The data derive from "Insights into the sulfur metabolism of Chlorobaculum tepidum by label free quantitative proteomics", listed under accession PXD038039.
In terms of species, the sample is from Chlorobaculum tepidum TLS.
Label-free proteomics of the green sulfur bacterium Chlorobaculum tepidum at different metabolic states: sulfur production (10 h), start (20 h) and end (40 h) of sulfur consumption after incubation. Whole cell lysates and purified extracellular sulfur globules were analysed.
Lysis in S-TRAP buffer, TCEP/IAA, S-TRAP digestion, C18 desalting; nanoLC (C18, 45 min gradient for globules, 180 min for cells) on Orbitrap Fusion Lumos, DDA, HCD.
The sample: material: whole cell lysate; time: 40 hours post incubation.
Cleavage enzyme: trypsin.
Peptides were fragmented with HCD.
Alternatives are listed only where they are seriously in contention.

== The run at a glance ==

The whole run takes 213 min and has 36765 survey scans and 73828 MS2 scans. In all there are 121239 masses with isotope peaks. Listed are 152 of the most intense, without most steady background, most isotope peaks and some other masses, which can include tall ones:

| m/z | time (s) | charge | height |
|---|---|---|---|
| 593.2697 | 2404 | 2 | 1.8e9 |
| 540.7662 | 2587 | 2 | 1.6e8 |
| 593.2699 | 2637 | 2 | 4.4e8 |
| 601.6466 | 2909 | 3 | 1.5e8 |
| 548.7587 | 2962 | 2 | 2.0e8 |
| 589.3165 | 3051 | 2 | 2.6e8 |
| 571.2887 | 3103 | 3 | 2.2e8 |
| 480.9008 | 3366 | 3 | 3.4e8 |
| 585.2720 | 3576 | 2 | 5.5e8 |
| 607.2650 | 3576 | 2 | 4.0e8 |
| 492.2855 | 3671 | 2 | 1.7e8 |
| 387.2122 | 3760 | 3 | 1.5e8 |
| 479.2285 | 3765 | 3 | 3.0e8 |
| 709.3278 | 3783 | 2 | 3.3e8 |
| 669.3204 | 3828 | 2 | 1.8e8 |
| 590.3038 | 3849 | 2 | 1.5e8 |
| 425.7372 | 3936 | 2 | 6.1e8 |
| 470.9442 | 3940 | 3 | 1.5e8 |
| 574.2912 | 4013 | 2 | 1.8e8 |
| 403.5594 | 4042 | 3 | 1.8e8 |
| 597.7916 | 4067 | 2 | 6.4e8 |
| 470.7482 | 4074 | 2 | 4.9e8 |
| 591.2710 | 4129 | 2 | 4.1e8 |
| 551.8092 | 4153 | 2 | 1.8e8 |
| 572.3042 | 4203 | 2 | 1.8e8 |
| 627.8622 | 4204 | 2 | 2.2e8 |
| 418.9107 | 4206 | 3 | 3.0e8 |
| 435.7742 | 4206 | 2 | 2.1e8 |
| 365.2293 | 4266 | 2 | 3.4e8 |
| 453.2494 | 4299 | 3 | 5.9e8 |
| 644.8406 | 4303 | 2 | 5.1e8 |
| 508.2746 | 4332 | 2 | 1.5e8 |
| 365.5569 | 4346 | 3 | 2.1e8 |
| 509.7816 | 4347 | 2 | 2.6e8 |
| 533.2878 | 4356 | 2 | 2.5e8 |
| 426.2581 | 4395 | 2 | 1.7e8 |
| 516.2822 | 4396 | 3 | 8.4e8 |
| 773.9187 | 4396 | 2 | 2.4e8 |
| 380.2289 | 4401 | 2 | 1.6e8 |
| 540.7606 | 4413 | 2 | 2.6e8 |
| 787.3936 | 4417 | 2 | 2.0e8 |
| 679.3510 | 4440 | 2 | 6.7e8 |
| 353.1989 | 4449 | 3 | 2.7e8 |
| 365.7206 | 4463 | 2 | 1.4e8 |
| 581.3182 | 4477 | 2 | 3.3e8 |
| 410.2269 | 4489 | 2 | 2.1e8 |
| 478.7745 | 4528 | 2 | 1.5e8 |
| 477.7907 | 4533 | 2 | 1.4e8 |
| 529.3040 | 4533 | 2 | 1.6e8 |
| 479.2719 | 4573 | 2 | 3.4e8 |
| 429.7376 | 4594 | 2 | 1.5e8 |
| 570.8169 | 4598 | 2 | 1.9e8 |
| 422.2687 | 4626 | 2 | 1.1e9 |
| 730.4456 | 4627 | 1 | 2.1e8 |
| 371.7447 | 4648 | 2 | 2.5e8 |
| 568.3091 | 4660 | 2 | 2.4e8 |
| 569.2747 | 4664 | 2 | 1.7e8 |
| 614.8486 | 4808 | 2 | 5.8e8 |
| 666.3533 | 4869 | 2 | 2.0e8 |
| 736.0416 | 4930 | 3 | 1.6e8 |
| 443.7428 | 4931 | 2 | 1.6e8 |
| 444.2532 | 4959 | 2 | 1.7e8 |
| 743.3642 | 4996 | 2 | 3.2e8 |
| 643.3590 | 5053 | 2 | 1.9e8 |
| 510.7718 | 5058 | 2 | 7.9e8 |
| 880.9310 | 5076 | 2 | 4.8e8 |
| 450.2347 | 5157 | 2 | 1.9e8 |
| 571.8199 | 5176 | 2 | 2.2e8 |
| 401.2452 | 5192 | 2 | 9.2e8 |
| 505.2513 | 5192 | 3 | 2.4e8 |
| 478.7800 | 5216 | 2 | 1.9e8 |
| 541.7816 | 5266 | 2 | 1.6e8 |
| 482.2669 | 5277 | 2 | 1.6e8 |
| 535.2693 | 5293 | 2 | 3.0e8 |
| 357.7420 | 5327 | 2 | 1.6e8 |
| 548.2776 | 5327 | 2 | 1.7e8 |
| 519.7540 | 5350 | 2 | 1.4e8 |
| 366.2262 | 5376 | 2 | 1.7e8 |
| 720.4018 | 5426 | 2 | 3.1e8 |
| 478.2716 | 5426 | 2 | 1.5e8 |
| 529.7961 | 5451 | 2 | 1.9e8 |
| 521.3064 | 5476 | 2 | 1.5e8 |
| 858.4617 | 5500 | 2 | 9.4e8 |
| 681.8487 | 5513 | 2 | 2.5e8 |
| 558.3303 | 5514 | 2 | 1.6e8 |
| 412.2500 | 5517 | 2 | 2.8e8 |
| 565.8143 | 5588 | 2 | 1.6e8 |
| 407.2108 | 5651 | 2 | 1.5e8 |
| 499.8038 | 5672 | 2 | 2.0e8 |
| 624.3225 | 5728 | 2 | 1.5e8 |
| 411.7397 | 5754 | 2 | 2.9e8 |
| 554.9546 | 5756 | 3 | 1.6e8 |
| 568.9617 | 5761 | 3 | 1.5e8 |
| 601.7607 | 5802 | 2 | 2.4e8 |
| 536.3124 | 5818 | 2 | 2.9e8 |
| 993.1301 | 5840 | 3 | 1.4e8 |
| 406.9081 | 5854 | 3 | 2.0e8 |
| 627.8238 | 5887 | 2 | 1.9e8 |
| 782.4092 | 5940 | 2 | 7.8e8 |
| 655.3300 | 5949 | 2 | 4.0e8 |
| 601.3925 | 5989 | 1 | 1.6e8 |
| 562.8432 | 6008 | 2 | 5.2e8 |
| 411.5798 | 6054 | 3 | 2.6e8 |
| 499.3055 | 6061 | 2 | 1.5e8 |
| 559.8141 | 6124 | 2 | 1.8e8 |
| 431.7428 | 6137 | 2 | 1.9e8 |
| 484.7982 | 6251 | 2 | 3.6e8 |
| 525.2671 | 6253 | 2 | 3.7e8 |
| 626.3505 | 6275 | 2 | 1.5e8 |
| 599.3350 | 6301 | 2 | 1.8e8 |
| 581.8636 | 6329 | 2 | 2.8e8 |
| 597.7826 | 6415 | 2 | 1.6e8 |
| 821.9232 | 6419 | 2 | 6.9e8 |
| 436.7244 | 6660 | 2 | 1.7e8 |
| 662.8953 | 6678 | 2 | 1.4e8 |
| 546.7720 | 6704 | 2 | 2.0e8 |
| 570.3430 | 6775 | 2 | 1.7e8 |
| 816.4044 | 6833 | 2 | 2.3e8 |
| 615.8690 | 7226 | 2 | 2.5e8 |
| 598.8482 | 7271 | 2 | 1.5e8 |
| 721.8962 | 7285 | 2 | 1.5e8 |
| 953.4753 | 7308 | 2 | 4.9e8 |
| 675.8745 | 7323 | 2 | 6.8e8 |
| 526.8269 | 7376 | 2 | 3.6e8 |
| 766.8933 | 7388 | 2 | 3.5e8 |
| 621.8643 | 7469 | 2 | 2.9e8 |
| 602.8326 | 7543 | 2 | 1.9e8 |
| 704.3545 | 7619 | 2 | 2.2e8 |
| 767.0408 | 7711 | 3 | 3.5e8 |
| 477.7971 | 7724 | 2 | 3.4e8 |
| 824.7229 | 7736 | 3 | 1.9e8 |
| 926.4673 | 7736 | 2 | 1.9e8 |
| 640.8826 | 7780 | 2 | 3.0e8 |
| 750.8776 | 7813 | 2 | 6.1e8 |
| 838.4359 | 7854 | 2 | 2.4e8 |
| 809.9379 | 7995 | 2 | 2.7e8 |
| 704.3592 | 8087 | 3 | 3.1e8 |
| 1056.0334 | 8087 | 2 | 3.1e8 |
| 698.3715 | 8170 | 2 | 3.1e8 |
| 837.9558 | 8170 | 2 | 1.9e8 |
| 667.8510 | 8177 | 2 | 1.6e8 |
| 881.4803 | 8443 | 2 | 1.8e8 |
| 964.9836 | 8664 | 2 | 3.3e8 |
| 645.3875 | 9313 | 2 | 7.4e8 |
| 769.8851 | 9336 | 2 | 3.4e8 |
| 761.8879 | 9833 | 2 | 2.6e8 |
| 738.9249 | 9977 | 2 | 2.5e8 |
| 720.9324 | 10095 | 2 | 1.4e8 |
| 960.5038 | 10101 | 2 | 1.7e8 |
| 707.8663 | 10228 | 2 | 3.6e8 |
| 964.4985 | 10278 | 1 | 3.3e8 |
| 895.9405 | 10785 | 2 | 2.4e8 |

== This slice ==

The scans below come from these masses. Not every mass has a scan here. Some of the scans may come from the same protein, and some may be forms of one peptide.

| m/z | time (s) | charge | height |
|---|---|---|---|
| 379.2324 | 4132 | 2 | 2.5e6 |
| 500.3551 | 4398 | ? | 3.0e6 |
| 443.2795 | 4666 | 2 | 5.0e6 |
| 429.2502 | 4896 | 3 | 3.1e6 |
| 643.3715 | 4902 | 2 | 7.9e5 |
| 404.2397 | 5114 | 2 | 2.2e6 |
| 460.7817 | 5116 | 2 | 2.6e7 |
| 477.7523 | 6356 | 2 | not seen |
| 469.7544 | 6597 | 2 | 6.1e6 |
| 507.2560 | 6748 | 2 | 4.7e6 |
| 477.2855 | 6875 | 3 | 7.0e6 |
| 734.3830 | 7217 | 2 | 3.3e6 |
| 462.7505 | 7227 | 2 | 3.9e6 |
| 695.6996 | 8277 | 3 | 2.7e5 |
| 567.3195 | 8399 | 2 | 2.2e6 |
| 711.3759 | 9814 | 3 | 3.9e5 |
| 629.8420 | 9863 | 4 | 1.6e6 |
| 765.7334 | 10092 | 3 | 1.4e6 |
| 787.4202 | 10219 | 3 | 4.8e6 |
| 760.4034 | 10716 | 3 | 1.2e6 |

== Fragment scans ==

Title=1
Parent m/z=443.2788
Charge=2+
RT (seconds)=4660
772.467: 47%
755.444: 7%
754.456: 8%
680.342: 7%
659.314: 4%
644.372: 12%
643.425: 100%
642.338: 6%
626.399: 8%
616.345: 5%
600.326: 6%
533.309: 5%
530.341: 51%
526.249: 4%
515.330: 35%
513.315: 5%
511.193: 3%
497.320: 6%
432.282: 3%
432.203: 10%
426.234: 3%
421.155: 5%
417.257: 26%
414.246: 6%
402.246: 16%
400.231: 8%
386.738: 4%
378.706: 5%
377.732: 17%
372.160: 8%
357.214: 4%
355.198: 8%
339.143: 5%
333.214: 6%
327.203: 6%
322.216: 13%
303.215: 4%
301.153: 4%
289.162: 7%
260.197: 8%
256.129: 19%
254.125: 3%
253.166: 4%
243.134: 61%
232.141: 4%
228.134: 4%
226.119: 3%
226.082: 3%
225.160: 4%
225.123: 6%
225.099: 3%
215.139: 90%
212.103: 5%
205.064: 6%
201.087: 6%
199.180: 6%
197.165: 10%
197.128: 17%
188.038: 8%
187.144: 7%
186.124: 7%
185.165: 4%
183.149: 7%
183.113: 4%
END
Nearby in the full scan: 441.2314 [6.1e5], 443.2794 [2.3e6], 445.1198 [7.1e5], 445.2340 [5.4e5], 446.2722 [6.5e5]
Sequences that fit: {"LEIVGARK": "95%"}
Source protein: PolyA polymerase family protein (CT0990, Q8KDQ5)
Annotated peaks: 215.139 a2 | 225.123 b2-H2O | 228.134 VGA internal | 243.134 b2 | 303.215 y2 | 322.216 y6++ | 377.732 y7-H2O++ | 386.738 y7++ | 414.246 y4-NH3 | 513.315 y5-NH3 | 530.341 y5 | 626.399 y6-NH3 | 643.425 y6 | 754.456 y7-H2O | 755.444 y7-NH3 | 772.467 y7

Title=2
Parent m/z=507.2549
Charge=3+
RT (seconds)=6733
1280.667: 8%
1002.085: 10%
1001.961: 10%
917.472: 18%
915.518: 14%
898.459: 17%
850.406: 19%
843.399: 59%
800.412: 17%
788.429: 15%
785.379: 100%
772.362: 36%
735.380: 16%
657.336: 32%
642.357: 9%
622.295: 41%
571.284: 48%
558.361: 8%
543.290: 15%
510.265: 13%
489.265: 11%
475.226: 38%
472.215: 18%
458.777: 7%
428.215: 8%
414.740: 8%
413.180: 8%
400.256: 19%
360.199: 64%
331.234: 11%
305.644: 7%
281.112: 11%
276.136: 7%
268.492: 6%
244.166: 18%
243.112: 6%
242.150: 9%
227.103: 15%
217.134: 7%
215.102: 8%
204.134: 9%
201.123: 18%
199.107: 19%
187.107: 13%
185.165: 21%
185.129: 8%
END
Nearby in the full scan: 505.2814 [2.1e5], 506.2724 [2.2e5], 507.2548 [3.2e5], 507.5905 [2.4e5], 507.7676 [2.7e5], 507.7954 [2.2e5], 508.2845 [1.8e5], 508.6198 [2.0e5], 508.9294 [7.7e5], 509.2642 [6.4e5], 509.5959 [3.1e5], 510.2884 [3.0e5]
Sequences that fit: {"ERGEVVDLFDGQR": "99%"}
Source protein: PolyA polymerase family protein (CT0990, Q8KDQ5)
Annotated peaks: 187.107 VD-CO internal | 215.102 VD internal | 360.199 y3 | 472.215 b4 | 475.226 y4 | 543.290 a5 | 571.284 b5 | 622.295 y5 | 735.380 y6 | 785.379 b7 | 850.406 y7 | 898.459 b8
Probable co-eluting peptide: GLADFSTFR, charge 2, m/z 507.26; its peaks: 242.150 b3 | 510.265 y4 | 657.336 y5 | 772.362 y6 | 843.399 y7

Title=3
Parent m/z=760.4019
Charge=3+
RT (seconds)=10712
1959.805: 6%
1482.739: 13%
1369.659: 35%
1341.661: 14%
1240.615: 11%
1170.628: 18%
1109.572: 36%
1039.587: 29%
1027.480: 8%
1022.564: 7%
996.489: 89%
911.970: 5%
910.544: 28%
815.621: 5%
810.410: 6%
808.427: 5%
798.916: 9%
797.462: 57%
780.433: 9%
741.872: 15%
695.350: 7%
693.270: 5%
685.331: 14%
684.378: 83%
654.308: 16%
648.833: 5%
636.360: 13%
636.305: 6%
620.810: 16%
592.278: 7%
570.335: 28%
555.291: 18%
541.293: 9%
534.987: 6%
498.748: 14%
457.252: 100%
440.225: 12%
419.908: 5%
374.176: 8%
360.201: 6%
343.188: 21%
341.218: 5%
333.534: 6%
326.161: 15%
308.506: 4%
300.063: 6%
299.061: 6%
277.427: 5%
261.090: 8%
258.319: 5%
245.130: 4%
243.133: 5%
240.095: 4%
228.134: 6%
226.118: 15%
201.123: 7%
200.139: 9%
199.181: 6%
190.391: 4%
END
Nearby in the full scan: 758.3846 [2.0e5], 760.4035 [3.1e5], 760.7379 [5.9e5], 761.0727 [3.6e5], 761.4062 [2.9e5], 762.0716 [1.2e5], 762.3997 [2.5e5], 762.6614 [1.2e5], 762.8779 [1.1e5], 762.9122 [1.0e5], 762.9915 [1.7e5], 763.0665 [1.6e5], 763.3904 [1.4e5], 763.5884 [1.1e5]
Sequences that fit: {"WRPPVSGTDIMELLNLPQGR": "99%"}
Source protein: PolyA polymerase family protein (CT0990, Q8KDQ5)
Annotated peaks: 200.139 LN-CO internal | 226.118 PQ internal | 228.134 LN internal | 243.133 EL internal | 245.130 IM internal | 261.090 ME internal | 326.161 b2-NH3 | 341.218 LLN internal | 343.188 b2 | 360.201 y3 | 374.176 IME internal | 440.225 y4-NH3 | 457.252 y4 | 498.748 b9++ | 555.291 b10++ | 570.335 y5 | 620.810 b11++ | 636.360 b5 | 684.378 y6 | 685.331 b12++ | 741.872 b13++ | 780.433 y7-NH3 | 797.462 y7 | 910.544 y8 | 911.970 b16++ | 996.489 b9 | 1022.564 y9-NH3 | 1039.587 y9 | 1109.572 b10 | 1170.628 y10 | 1240.615 b11 | 1341.661 a12 | 1369.659 b12 | 1482.739 b13

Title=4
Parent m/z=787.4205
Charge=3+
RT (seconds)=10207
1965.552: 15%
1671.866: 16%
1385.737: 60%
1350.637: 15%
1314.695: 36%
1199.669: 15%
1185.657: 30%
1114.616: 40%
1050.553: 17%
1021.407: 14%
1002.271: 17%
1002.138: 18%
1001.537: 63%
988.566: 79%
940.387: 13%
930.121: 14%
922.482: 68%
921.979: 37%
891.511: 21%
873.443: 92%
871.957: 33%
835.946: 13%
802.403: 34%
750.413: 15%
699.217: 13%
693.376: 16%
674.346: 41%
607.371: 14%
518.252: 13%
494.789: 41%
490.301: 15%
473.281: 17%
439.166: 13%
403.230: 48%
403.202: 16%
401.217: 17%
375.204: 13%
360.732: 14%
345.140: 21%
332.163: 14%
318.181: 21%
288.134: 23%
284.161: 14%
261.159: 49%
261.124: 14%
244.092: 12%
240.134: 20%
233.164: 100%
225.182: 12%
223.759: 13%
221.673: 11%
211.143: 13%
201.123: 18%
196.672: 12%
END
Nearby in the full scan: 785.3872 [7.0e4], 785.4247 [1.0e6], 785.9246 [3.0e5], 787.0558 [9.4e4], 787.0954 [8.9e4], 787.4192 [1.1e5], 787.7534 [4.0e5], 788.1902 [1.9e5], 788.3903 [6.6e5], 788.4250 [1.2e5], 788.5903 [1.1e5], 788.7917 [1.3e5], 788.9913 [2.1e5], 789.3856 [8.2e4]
Sequences that fit: {"LFGTVTAGDIAEALKAQGVDIDR": "99%"}
Source protein: Large ribosomal subunit protein bL9 (rplI, Q8KAM4)
Annotated peaks: 201.123 TV internal | 233.164 a2 | 244.092 AGD internal | 261.159 b2 | 318.181 b3 | 345.140 TAGD internal | 401.217 b4-H2O | 403.230 y3 | 518.252 y4 | 674.346 y6 | 693.376 y13++ | 802.403 y7 | 835.946 y16++ | 873.443 y8 | 921.979 y18++ | 922.482 y18++ M+1 | 1001.537 y9 | 1050.553 y21++ | 1114.616 y10 | 1185.657 y11 | 1314.695 y12 | 1385.737 y13

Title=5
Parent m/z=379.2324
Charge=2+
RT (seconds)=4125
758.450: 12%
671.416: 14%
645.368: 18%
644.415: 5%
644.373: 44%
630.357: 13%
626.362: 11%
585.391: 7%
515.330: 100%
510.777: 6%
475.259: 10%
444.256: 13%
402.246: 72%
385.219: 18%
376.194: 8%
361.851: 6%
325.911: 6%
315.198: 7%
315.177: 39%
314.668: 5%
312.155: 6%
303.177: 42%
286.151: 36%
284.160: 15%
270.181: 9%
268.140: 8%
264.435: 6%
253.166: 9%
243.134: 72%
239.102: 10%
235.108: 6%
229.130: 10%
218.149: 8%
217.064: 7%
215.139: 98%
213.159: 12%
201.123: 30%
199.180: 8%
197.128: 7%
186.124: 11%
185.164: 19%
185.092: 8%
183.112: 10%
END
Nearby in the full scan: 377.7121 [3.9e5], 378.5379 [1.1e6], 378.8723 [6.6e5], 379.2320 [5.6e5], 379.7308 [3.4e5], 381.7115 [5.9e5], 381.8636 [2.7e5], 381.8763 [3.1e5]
Against scan 1, the neutral mass is about 128.09 Da lighter. The peaks in common include scan 1's b2. Moved by the same mass: scan 1's y5 to 402.246 (y4 here), y6 to 515.330 (y5 here), y7 to 644.373 (y6 here).
Sequences that fit: {"LEIVGAR": "99%"}
Source protein: PolyA polymerase family protein (CT0990, Q8KDQ5)
Annotated peaks: 185.164 IV-CO internal | 213.159 IV internal | 215.139 a2 | 229.130 y2-NH3 | 243.134 b2 | 270.181 IVG internal | 286.151 y3-NH3 | 303.177 y3 | 385.219 y4-NH3 | 402.246 y4 | 515.330 y5 | 626.362 y6-H2O | 644.373 y6

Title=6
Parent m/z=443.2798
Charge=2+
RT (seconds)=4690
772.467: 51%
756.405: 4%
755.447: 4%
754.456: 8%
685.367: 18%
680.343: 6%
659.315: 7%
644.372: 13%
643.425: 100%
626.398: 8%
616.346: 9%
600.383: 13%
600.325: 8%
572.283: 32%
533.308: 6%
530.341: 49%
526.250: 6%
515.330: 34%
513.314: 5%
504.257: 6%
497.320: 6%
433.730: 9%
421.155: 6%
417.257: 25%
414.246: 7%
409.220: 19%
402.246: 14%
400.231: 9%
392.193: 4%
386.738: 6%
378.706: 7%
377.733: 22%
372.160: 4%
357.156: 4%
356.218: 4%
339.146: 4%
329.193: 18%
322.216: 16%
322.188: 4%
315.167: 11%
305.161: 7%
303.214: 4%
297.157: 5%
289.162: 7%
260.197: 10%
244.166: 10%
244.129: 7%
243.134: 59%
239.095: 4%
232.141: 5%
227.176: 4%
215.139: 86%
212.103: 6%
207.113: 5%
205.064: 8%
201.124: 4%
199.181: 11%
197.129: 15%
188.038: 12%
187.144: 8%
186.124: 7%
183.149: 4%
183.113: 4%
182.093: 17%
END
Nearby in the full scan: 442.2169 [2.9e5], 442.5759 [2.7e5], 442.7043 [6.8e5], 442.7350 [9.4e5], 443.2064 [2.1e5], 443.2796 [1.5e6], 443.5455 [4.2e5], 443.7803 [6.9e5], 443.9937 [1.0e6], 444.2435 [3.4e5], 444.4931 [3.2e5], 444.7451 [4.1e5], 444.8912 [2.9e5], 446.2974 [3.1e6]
Same precursor as scan 1. The peaks in common include scan 1's b2, y2, y5, y6, y6++, y7 and y7++.
Sequences that fit: {"LEIVGARK": "95%"}
Source protein: PolyA polymerase family protein (CT0990, Q8KDQ5)
Annotated peaks: 215.139 a2 | 243.134 b2 | 303.214 y2 | 322.216 y6++ | 356.218 b3 | 377.733 y7-H2O++ | 386.738 y7++ | 414.246 y4-NH3 | 513.314 y5-NH3 | 530.341 y5 | 626.398 y6-NH3 | 643.425 y6 | 754.456 y7-H2O | 755.447 y7-NH3 | 772.467 y7

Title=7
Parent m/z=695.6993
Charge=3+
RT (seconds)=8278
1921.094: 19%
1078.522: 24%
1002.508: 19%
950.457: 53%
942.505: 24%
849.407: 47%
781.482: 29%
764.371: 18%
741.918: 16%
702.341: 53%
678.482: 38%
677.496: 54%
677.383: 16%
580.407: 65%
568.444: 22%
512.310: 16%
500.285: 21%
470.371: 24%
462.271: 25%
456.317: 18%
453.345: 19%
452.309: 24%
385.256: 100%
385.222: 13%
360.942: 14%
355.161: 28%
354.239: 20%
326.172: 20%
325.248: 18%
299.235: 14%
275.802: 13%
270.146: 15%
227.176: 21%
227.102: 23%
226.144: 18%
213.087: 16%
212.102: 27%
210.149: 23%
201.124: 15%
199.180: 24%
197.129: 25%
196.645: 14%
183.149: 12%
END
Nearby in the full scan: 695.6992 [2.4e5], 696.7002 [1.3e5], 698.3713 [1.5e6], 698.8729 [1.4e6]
Sequences that fit: {"LLKTPLDPEQTFSDDPLR": "99%"}
Source protein: PolyA polymerase family protein (CT0990, Q8KDQ5)
Annotated peaks: 199.180 a2 | 227.176 b2 | 326.172 PLD internal | 355.161 PEQ internal | 385.256 y3 | 456.317 b4 | 500.285 y4 | 702.341 y6 | 781.482 b7 | 849.407 y7 | 950.457 y8 | 1078.522 y9

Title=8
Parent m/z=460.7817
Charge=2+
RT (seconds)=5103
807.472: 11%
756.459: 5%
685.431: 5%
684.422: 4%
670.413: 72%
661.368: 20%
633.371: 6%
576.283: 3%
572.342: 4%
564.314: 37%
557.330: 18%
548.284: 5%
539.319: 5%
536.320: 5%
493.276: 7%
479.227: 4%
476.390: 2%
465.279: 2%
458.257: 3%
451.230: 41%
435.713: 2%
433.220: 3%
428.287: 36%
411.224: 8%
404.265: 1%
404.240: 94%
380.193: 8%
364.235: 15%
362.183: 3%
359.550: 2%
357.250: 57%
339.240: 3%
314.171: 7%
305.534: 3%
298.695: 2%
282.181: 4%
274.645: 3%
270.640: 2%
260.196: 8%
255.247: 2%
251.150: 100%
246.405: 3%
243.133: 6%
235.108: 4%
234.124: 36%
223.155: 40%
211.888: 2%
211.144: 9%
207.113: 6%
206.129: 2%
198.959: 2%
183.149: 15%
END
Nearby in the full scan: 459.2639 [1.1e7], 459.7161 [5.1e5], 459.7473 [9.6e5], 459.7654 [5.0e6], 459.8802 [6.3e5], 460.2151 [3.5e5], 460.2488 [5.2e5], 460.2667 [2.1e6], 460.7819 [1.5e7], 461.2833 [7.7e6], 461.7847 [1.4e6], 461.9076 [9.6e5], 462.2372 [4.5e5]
Sequences that fit: {"IHLEAPIK": "99%"}
Source protein: Large ribosomal subunit protein bL9 (rplI, Q8KAM4)
Annotated peaks: 183.149 PI-CO internal | 211.144 PI internal | 223.155 a2 | 243.133 LE internal | 251.150 b2 | 260.196 y2 | 282.181 API internal | 314.171 LEA internal | 339.240 y3-H2O | 357.250 y3 | 362.183 HLE-H2O internal | 364.235 b3 | 380.193 HLE internal | 404.240 y7++ | 411.224 LEAP internal | 428.287 y4 | 451.230 HLEA internal | 465.279 a4 | 493.276 b4 | 536.320 a5 | 539.319 y5-H2O | 557.330 y5 | 564.314 b5 | 633.371 a6 | 661.368 b6 | 670.413 y6 | 807.472 y7

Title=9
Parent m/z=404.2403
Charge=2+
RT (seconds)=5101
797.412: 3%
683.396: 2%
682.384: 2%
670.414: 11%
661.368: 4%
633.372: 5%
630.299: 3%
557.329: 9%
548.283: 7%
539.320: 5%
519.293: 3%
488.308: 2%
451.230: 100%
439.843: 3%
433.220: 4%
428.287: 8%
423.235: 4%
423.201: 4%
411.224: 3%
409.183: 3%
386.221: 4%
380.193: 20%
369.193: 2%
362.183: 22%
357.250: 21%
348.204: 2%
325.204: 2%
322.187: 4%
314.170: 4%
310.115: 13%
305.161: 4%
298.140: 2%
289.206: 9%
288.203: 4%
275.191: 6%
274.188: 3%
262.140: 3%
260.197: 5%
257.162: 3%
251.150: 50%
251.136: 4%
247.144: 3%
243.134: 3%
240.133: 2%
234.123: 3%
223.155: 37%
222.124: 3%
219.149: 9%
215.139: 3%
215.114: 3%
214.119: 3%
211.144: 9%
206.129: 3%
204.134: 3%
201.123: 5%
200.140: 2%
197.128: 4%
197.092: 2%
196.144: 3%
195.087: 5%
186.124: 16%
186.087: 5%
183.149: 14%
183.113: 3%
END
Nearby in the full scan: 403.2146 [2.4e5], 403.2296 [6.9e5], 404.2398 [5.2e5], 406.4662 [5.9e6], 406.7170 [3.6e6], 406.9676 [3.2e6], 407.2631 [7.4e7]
Compared with scan 8, the neutral mass is about 113.08 Da lighter. The two peak together, so the shorter may have broken off the longer in the ion source. Shared peaks include scan 8's y2, y3, y4, y5 and y6. Moved by the same mass: scan 8's b3 to 251.150 (b2 here), b4 to 380.193 (b3 here), b5 to 451.230 (b4 here), b6 to 548.283 (b5 here).
Sequences that fit: {"HLEAPIK": "99%"}
Source protein: Large ribosomal subunit protein bL9 (rplI, Q8KAM4)
Annotated peaks: 183.149 PI-CO internal | 211.144 PI internal | 215.139 LE-CO internal | 223.155 a2 | 243.134 LE internal | 251.150 b2 | 260.197 y2 | 298.140 EAP internal | 314.170 LEA internal | 357.250 y3 | 362.183 b3-H2O | 380.193 b3 | 411.224 LEAP internal | 423.235 a4 | 428.287 y4 | 433.220 b4-H2O | 451.230 b4 | 539.320 y5-H2O | 548.283 b5 | 557.329 y5 | 633.372 a6 | 661.368 b6 | 670.414 y6

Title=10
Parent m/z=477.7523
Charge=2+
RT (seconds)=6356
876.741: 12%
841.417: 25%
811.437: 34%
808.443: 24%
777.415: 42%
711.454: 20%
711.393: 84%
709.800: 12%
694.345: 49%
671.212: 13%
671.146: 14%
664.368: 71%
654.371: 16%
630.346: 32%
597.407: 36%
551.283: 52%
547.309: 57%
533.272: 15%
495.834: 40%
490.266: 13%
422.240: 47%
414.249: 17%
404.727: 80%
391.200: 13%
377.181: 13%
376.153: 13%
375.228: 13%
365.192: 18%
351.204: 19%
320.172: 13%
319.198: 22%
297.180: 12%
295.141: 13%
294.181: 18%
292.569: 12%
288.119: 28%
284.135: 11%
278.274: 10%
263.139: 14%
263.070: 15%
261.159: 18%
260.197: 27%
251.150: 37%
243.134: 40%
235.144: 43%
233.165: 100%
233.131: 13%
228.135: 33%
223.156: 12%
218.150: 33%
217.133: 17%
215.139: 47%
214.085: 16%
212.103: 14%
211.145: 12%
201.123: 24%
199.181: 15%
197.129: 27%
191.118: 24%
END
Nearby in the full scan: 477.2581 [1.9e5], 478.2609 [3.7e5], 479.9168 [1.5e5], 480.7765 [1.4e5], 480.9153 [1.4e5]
Sequences that fit: {"LFM[Oxidation]DITAK": "99%"}
Source protein: Large ribosomal subunit protein bL9 (rplI, Q8KAM4)
Annotated peaks: 201.123 y2-NH3 | 218.150 y2 | 233.165 a2 | 261.159 b2 | 319.198 y3 | 376.153 M[Oxidation]DI internal | 547.309 y5 | 630.346 y6-CH4SO | 694.345 y6 | 777.415 y7-CH4SO | 841.417 y7
Probable co-eluting peptide: AAFLEAGFK, charge 2, m/z 477.26; its peaks: 294.181 y2 | 351.204 y3 | 422.240 y4 | 551.283 y5 | 664.368 y6 | 811.437 y7

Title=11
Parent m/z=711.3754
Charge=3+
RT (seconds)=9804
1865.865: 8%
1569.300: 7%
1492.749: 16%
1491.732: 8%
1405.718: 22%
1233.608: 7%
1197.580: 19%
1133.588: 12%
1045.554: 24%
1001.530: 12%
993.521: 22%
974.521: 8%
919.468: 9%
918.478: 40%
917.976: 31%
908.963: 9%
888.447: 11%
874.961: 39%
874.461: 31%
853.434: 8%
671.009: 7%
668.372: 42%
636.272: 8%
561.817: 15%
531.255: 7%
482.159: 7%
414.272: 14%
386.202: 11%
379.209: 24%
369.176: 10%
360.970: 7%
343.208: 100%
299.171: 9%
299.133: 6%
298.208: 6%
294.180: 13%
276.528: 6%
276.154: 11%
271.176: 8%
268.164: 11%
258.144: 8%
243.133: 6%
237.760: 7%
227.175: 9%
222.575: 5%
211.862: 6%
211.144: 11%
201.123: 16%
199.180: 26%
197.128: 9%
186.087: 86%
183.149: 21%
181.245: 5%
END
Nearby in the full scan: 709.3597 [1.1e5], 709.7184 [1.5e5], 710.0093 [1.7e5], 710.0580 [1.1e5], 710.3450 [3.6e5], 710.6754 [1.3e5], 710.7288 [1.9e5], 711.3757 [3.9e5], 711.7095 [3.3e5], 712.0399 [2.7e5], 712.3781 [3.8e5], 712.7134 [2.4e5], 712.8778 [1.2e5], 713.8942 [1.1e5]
Sequences that fit: no confident match

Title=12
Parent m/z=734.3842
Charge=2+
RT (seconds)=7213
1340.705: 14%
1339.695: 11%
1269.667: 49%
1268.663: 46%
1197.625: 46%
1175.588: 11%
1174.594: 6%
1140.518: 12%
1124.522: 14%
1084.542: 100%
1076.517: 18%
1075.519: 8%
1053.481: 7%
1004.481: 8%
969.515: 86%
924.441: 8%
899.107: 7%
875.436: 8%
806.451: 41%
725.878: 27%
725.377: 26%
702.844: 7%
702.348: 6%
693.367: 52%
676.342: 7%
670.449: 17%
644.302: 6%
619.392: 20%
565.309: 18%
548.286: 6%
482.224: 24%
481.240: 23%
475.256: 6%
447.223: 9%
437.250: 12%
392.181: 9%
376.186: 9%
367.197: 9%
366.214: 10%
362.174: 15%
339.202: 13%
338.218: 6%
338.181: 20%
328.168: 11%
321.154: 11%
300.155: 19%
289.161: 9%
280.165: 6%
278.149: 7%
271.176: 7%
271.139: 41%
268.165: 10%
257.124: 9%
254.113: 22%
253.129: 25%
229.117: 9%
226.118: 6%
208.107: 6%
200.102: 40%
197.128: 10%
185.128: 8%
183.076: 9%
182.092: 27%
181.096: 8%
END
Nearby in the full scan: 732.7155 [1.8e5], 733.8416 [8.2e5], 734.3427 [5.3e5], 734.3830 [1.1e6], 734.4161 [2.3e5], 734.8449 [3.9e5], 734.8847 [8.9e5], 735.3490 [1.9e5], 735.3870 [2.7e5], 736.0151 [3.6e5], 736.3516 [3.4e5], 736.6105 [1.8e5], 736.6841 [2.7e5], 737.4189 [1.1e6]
Sequences that fit: {"QAALDYIQQVYR": "99%"}
Source protein: PolyA polymerase family protein (CT0990, Q8KDQ5)
Annotated peaks: 182.092 b2-H2O | 183.076 b2-NH3 | 185.128 AL internal | 200.102 b2 | 229.117 LD internal | 253.129 b3-H2O | 254.113 b3-NH3 | 257.124 QQ internal | 271.139 b3 | 300.155 ALD internal | 321.154 y2-NH3 | 338.181 y2 | 366.214 b4-H2O | 367.197 b4-NH3 | 392.181 LDY internal | 437.250 y3 | 481.240 b5-H2O | 482.224 b5-NH3 | 548.286 y4-NH3 | 565.309 y4 | 644.302 b6-H2O | 676.342 y5-NH3 | 693.367 y5 | 725.377 prec-H2O++ | 725.878 prec-H2O++ M+1 | 806.451 y6 | 969.515 y7 | 1084.542 y8 | 1197.625 y9 | 1268.663 y10 | 1269.667 y10 M+1 | 1339.695 y11 | 1340.705 y11 M+1

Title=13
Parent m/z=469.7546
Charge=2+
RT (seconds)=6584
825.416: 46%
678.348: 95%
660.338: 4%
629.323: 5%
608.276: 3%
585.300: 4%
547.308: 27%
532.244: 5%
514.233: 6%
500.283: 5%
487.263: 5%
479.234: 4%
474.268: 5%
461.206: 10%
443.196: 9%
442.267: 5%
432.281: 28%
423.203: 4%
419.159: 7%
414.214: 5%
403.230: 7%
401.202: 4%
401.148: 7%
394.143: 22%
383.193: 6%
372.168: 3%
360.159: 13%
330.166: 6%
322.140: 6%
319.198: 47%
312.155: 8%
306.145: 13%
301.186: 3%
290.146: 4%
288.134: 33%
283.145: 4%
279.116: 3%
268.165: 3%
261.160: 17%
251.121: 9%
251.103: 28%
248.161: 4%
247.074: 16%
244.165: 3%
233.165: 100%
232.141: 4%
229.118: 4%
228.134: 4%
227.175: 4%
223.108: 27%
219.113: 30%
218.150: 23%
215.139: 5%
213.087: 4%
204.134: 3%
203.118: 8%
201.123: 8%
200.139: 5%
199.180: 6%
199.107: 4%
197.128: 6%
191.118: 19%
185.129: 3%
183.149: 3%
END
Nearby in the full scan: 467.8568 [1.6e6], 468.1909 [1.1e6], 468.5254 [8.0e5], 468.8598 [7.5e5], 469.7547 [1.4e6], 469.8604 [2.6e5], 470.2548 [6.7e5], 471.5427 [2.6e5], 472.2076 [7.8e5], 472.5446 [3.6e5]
Compared with scan 10, the neutral mass is about 16.00 Da lighter. Shared peaks include that scan's b2, y2, y3 and y5. Shifted by that mass: that scan's y6 to 678.348, y7 to 825.416.
Sequences that fit: {"LFMDITAK": "99%"}
Source protein: Large ribosomal subunit protein bL9 (rplI, Q8KAM4)
Annotated peaks: 197.128 IT-H2O internal | 200.139 y2-H2O | 201.123 y2-NH3 | 215.139 IT internal | 218.150 y2 | 229.118 DI internal | 233.165 a2 | 247.074 MD internal | 251.121 FM-CO internal | 261.160 b2 | 279.116 FM internal | 301.186 y3-H2O | 312.155 DIT-H2O internal | 319.198 y3 | 330.166 DIT internal | 360.159 MDI internal | 394.143 FMD internal | 401.202 DITA internal | 432.281 y4 | 461.206 MDIT internal | 547.308 y5 | 660.338 y6-H2O | 678.348 y6 | 825.416 y7

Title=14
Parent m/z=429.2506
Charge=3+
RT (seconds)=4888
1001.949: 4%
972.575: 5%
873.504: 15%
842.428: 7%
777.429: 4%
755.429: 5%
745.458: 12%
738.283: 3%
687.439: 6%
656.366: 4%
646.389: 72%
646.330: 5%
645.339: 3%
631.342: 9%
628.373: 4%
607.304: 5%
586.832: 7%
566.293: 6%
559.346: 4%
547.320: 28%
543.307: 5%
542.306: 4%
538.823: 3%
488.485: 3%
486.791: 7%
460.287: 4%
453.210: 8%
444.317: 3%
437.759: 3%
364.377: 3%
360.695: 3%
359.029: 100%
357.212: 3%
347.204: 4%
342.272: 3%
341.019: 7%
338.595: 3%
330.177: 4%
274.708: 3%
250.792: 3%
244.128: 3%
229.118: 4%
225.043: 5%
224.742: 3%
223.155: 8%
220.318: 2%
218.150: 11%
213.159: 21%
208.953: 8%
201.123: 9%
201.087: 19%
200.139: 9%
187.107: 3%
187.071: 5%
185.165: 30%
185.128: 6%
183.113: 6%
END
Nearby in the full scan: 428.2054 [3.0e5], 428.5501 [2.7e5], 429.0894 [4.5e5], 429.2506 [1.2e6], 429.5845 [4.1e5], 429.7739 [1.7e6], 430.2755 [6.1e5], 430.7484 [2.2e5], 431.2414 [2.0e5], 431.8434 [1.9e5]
Sequences that fit: {"IAEVGEKDLLAK": "99%"}
Source protein: PolyA polymerase family protein (CT0990, Q8KDQ5)
Annotated peaks: 185.128 b2 | 200.139 y2-H2O | 201.123 y2-NH3 | 218.150 y2 | 444.317 y4 | 486.791 y9++ | 542.306 y10-H2O++ | 559.346 y5 | 586.832 y11++ | 687.439 y6 | 842.428 b8 | 873.504 y8 | 972.575 y9
Probable co-eluting peptide: IVVSIATR, charge 2, m/z 429.77; its peaks: 213.159 b2 | 347.204 y3 | 460.287 y4 | 547.320 y5 | 646.389 y6 | 745.458 y7

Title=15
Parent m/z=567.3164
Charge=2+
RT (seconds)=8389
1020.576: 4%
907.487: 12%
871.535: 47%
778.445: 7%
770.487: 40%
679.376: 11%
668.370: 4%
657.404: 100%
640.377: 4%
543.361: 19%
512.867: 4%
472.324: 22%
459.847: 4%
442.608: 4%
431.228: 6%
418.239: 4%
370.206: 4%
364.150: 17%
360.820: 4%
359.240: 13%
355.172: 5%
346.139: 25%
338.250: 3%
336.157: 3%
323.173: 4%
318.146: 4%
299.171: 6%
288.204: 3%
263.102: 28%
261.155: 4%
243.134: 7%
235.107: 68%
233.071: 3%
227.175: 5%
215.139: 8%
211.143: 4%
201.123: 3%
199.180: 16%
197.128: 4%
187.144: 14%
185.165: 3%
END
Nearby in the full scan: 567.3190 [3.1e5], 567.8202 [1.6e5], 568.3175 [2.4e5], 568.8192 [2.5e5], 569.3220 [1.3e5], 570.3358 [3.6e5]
Sequences that fit: {"DFTINALALR": "90%"}
Source protein: PolyA polymerase family protein (CT0990, Q8KDQ5)
Annotated peaks: 187.144 TI-CO internal | 197.128 TI-H2O internal | 215.139 TI internal | 235.107 a2 | 263.102 b2 | 288.204 y2 | 299.171 INA internal | 336.157 a3 | 346.139 b3-H2O | 359.240 y3 | 364.150 b3 | 370.206 NALA internal | 472.324 y4 | 543.361 y5 | 640.377 y6-NH3 | 657.404 y6 | 770.487 y7 | 871.535 y8
Probable co-eluting peptide: ILEVFGTLGGK, charge 2, m/z 567.33; its peaks: 227.175 b2 | 261.155 y3 | 679.376 y7 | 778.445 y8 | 907.487 y9 | 1020.576 y10

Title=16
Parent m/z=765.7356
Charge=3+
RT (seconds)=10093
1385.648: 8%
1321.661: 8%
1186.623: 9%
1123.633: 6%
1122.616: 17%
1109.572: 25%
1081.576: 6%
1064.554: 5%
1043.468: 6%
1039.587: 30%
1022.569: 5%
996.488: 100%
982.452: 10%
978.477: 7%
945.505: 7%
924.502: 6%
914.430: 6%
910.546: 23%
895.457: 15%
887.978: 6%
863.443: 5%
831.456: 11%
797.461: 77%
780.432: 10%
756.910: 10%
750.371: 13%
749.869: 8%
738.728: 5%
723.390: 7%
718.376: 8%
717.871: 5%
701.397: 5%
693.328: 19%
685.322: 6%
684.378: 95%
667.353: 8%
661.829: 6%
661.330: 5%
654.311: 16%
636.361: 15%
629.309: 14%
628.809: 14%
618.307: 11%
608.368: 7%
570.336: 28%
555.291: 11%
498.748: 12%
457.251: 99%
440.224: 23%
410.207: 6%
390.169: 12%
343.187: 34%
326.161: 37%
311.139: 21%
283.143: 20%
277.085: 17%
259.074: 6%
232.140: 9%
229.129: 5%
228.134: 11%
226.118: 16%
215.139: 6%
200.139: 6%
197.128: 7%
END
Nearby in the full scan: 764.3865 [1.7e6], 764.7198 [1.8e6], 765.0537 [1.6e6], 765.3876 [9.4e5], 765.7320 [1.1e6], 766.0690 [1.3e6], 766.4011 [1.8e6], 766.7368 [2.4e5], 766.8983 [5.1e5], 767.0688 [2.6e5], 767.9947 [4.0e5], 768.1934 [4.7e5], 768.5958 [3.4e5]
Against scan 3, the neutral mass is about 16.00 Da heavier. Recurring here: scan 3's b10, b10++, y4, y5, y6, y7, y8 and y9. Shifted by that mass, divided by the ion's charge: that scan's b11++ to 628.809, b12 to 1385.648, b12++ to 693.328, b13++ to 749.869, y10 to 1186.623.
Sequences that fit: {"WRPPVSGTDIM[Oxidation]ELLNLPQGR": "99%"}
Source protein: PolyA polymerase family protein (CT0990, Q8KDQ5)
Annotated peaks: 197.128 PV internal | 200.139 LN-CO internal | 226.118 PQ internal | 228.134 LN internal | 229.129 y4++ | 232.140 y2 | 259.074 M[Oxidation]E-H2O internal | 277.085 M[Oxidation]E internal | 326.161 b2-NH3 | 343.187 b2 | 390.169 IM[Oxidation]E internal | 440.224 y4-NH3 | 457.251 y4 | 498.748 b9++ | 555.291 b10++ | 570.336 y5 | 608.368 a5 | 628.809 b11++ | 629.309 b11++ M+1 | 636.361 b5 | 667.353 y6-NH3 | 684.378 y6 | 693.328 b12++ | 723.390 b6 | 749.869 b13++ | 750.371 b13++ M+1 | 780.432 y7-NH3 | 797.461 y7 | 910.546 y8 | 978.477 b9-H2O | 996.488 b9 | 1022.569 y9-NH3 | 1039.587 y9 | 1081.576 a10 | 1109.572 b10 | 1186.623 y10 | 1385.648 b12

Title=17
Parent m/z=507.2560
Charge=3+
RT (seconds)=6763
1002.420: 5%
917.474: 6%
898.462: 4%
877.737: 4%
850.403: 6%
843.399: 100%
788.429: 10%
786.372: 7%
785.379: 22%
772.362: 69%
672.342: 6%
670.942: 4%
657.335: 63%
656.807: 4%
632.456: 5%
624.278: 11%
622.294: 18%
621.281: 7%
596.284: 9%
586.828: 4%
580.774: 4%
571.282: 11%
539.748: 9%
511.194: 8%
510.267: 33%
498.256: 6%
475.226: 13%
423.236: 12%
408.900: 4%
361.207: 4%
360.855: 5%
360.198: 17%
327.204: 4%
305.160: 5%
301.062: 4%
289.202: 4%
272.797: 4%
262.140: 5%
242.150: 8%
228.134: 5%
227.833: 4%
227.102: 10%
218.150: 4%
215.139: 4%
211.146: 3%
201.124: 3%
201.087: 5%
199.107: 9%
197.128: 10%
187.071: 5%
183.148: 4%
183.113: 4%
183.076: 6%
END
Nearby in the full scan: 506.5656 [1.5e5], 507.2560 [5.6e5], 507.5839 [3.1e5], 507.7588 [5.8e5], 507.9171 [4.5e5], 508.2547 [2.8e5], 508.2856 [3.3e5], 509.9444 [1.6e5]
The same precursor as scan 2. The peaks in common include that scan's b5, b7, b8, y3, y4, y5 and y7.
Sequences that fit: {"ERGEVVDLFDGQR": "99%"}
Source protein: PolyA polymerase family protein (CT0990, Q8KDQ5)
Annotated peaks: 360.198 y3 | 475.226 y4 | 571.282 b5 | 622.294 y5 | 785.379 b7 | 850.403 y7 | 898.462 b8
Probable co-eluting peptide: GLADFSTFR, charge 2, m/z 507.26; its peaks: 242.150 b3 | 423.236 y3 | 510.267 y4 | 657.335 y5 | 772.362 y6 | 843.399 y7

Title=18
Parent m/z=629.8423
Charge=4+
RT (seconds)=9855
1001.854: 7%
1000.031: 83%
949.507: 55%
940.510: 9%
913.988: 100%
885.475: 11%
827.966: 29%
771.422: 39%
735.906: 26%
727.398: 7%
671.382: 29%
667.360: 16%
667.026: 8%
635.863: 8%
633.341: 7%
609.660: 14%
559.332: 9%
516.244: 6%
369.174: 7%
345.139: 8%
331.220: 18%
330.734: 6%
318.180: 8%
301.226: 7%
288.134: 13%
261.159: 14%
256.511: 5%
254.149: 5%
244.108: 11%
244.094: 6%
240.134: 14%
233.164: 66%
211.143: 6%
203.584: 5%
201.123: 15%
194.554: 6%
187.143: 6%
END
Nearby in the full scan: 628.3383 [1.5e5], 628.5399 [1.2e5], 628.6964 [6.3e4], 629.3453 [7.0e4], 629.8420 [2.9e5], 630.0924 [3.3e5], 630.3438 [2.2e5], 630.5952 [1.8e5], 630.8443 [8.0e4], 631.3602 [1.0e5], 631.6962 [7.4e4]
Compared with scan 4, this peptide measures about 156.10 Da heavier. Shared peaks include that scan's b2 and b3. Moved by the same mass, divided by the ion's charge: scan 4's y3 to 559.332 (y4 here), y13++ to 771.422 (y14++ here), y16++ to 913.988 (y17++ here), y18++ to 1000.031 (y19++ here).
Sequences that fit: {"LFGTVTAGDIAEALKAQGVDIDRR": "99%"}
Source protein: Large ribosomal subunit protein bL9 (rplI, Q8KAM4)
Annotated peaks: 201.123 TV internal | 233.164 a2 | 244.094 AGD internal | 261.159 b2 | 318.180 b3 | 331.220 y2 | 345.139 TAGD internal | 559.332 y4 | 609.660 y17+++ | 633.341 y18+++ | 635.863 y11++ | 667.026 y19+++ | 667.360 y19+++ M+1 | 671.382 y12++ | 727.398 y13-NH3++ | 735.906 y13++ | 771.422 y14++ | 827.966 y15++ | 885.475 y16++ | 913.988 y17++ | 949.507 y18++ | 1000.031 y19++

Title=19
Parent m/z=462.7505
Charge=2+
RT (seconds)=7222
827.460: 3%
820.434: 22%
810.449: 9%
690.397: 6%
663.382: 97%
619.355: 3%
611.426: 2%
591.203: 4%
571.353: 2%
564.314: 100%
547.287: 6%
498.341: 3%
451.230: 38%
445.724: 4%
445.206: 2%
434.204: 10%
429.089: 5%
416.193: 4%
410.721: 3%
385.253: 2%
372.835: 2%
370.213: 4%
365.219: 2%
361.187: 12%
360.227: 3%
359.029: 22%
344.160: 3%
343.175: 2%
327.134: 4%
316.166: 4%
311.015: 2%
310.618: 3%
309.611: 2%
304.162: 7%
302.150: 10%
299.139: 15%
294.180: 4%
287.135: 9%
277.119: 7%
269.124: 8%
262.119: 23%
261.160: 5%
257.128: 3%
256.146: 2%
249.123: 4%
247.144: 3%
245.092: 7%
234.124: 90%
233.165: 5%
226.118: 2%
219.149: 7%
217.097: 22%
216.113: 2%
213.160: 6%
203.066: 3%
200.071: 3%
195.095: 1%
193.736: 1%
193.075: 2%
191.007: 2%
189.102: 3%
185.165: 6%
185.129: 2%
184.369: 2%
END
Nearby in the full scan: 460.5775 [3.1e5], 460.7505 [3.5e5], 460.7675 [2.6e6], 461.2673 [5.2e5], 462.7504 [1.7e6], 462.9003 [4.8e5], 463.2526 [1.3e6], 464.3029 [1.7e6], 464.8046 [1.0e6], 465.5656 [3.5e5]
Sequences that fit: {"NFVLFER": "99%"}
Source protein: PolyA polymerase family protein (CT0990, Q8KDQ5)
Annotated peaks: 185.165 VL-CO internal | 213.160 VL internal | 219.149 FV-CO internal | 233.165 LF-CO internal | 234.124 a2 | 245.092 b2-NH3 | 247.144 FV internal | 249.123 FE-CO internal | 261.160 LF internal | 262.119 b2 | 277.119 FE internal | 287.135 y2-NH3 | 304.162 y2 | 343.175 b3-H2O | 344.160 b3-NH3 | 360.227 FVL internal | 361.187 b3 | 434.204 y3-NH3 | 451.230 y3 | 547.287 y4-NH3 | 564.314 y4 | 663.382 y5 | 810.449 y6

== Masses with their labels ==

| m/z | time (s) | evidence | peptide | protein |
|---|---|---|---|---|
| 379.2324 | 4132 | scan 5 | LEIVGAR | PolyA polymerase family protein (Q8KDQ5) |
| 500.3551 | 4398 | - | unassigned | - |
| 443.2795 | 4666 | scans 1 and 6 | LEIVGARK | PolyA polymerase family protein (Q8KDQ5) |
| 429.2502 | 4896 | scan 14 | IAEVGEKDLLAK | PolyA polymerase family protein (Q8KDQ5) |
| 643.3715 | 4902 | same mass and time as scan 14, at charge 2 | IAEVGEKDLLAK | PolyA polymerase family protein (Q8KDQ5) |
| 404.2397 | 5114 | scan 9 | HLEAPIK | rplI |
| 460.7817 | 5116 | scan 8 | IHLEAPIK | rplI |
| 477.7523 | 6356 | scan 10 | LFM[Oxidation]DITAK | rplI |
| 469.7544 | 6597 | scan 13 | LFMDITAK | rplI |
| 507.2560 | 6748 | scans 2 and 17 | ERGEVVDLFDGQR | PolyA polymerase family protein (Q8KDQ5) |
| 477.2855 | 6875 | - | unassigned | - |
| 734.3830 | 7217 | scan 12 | QAALDYIQQVYR | PolyA polymerase family protein (Q8KDQ5) |
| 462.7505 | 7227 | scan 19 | NFVLFER | PolyA polymerase family protein (Q8KDQ5) |
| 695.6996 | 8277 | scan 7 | LLKTPLDPEQTFSDDPLR | PolyA polymerase family protein (Q8KDQ5) |
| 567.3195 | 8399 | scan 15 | DFTINALALR | PolyA polymerase family protein (Q8KDQ5) |
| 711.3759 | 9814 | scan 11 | unassigned | - |
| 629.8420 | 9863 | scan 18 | LFGTVTAGDIAEALKAQGVDIDRR | rplI |
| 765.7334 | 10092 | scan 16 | WRPPVSGTDIM[Oxidation]ELLNLPQGR | PolyA polymerase family protein (Q8KDQ5) |
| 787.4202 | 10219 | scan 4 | LFGTVTAGDIAEALKAQGVDIDR | rplI |
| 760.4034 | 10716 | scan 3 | WRPPVSGTDIMELLNLPQGR | PolyA polymerase family protein (Q8KDQ5) |

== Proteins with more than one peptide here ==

- Scans 1, 2, 3, 5, 6, 7, 12, 14, 15, 16, 17 and 19: 9 peptides of PolyA polymerase family protein (CT0990, Q8KDQ5). These scans cover residues 69-75, 93-100, 125-134, 139-151, 157-174, 402-433 and 456-467 of its 475 residues.
- Scans 4, 8, 9, 10, 13 and 18: 5 peptides of Large ribosomal subunit protein bL9 (rplI, Q8KAM4). These scans cover residues 89-112, 114-121 and 132-139 of its 152 residues.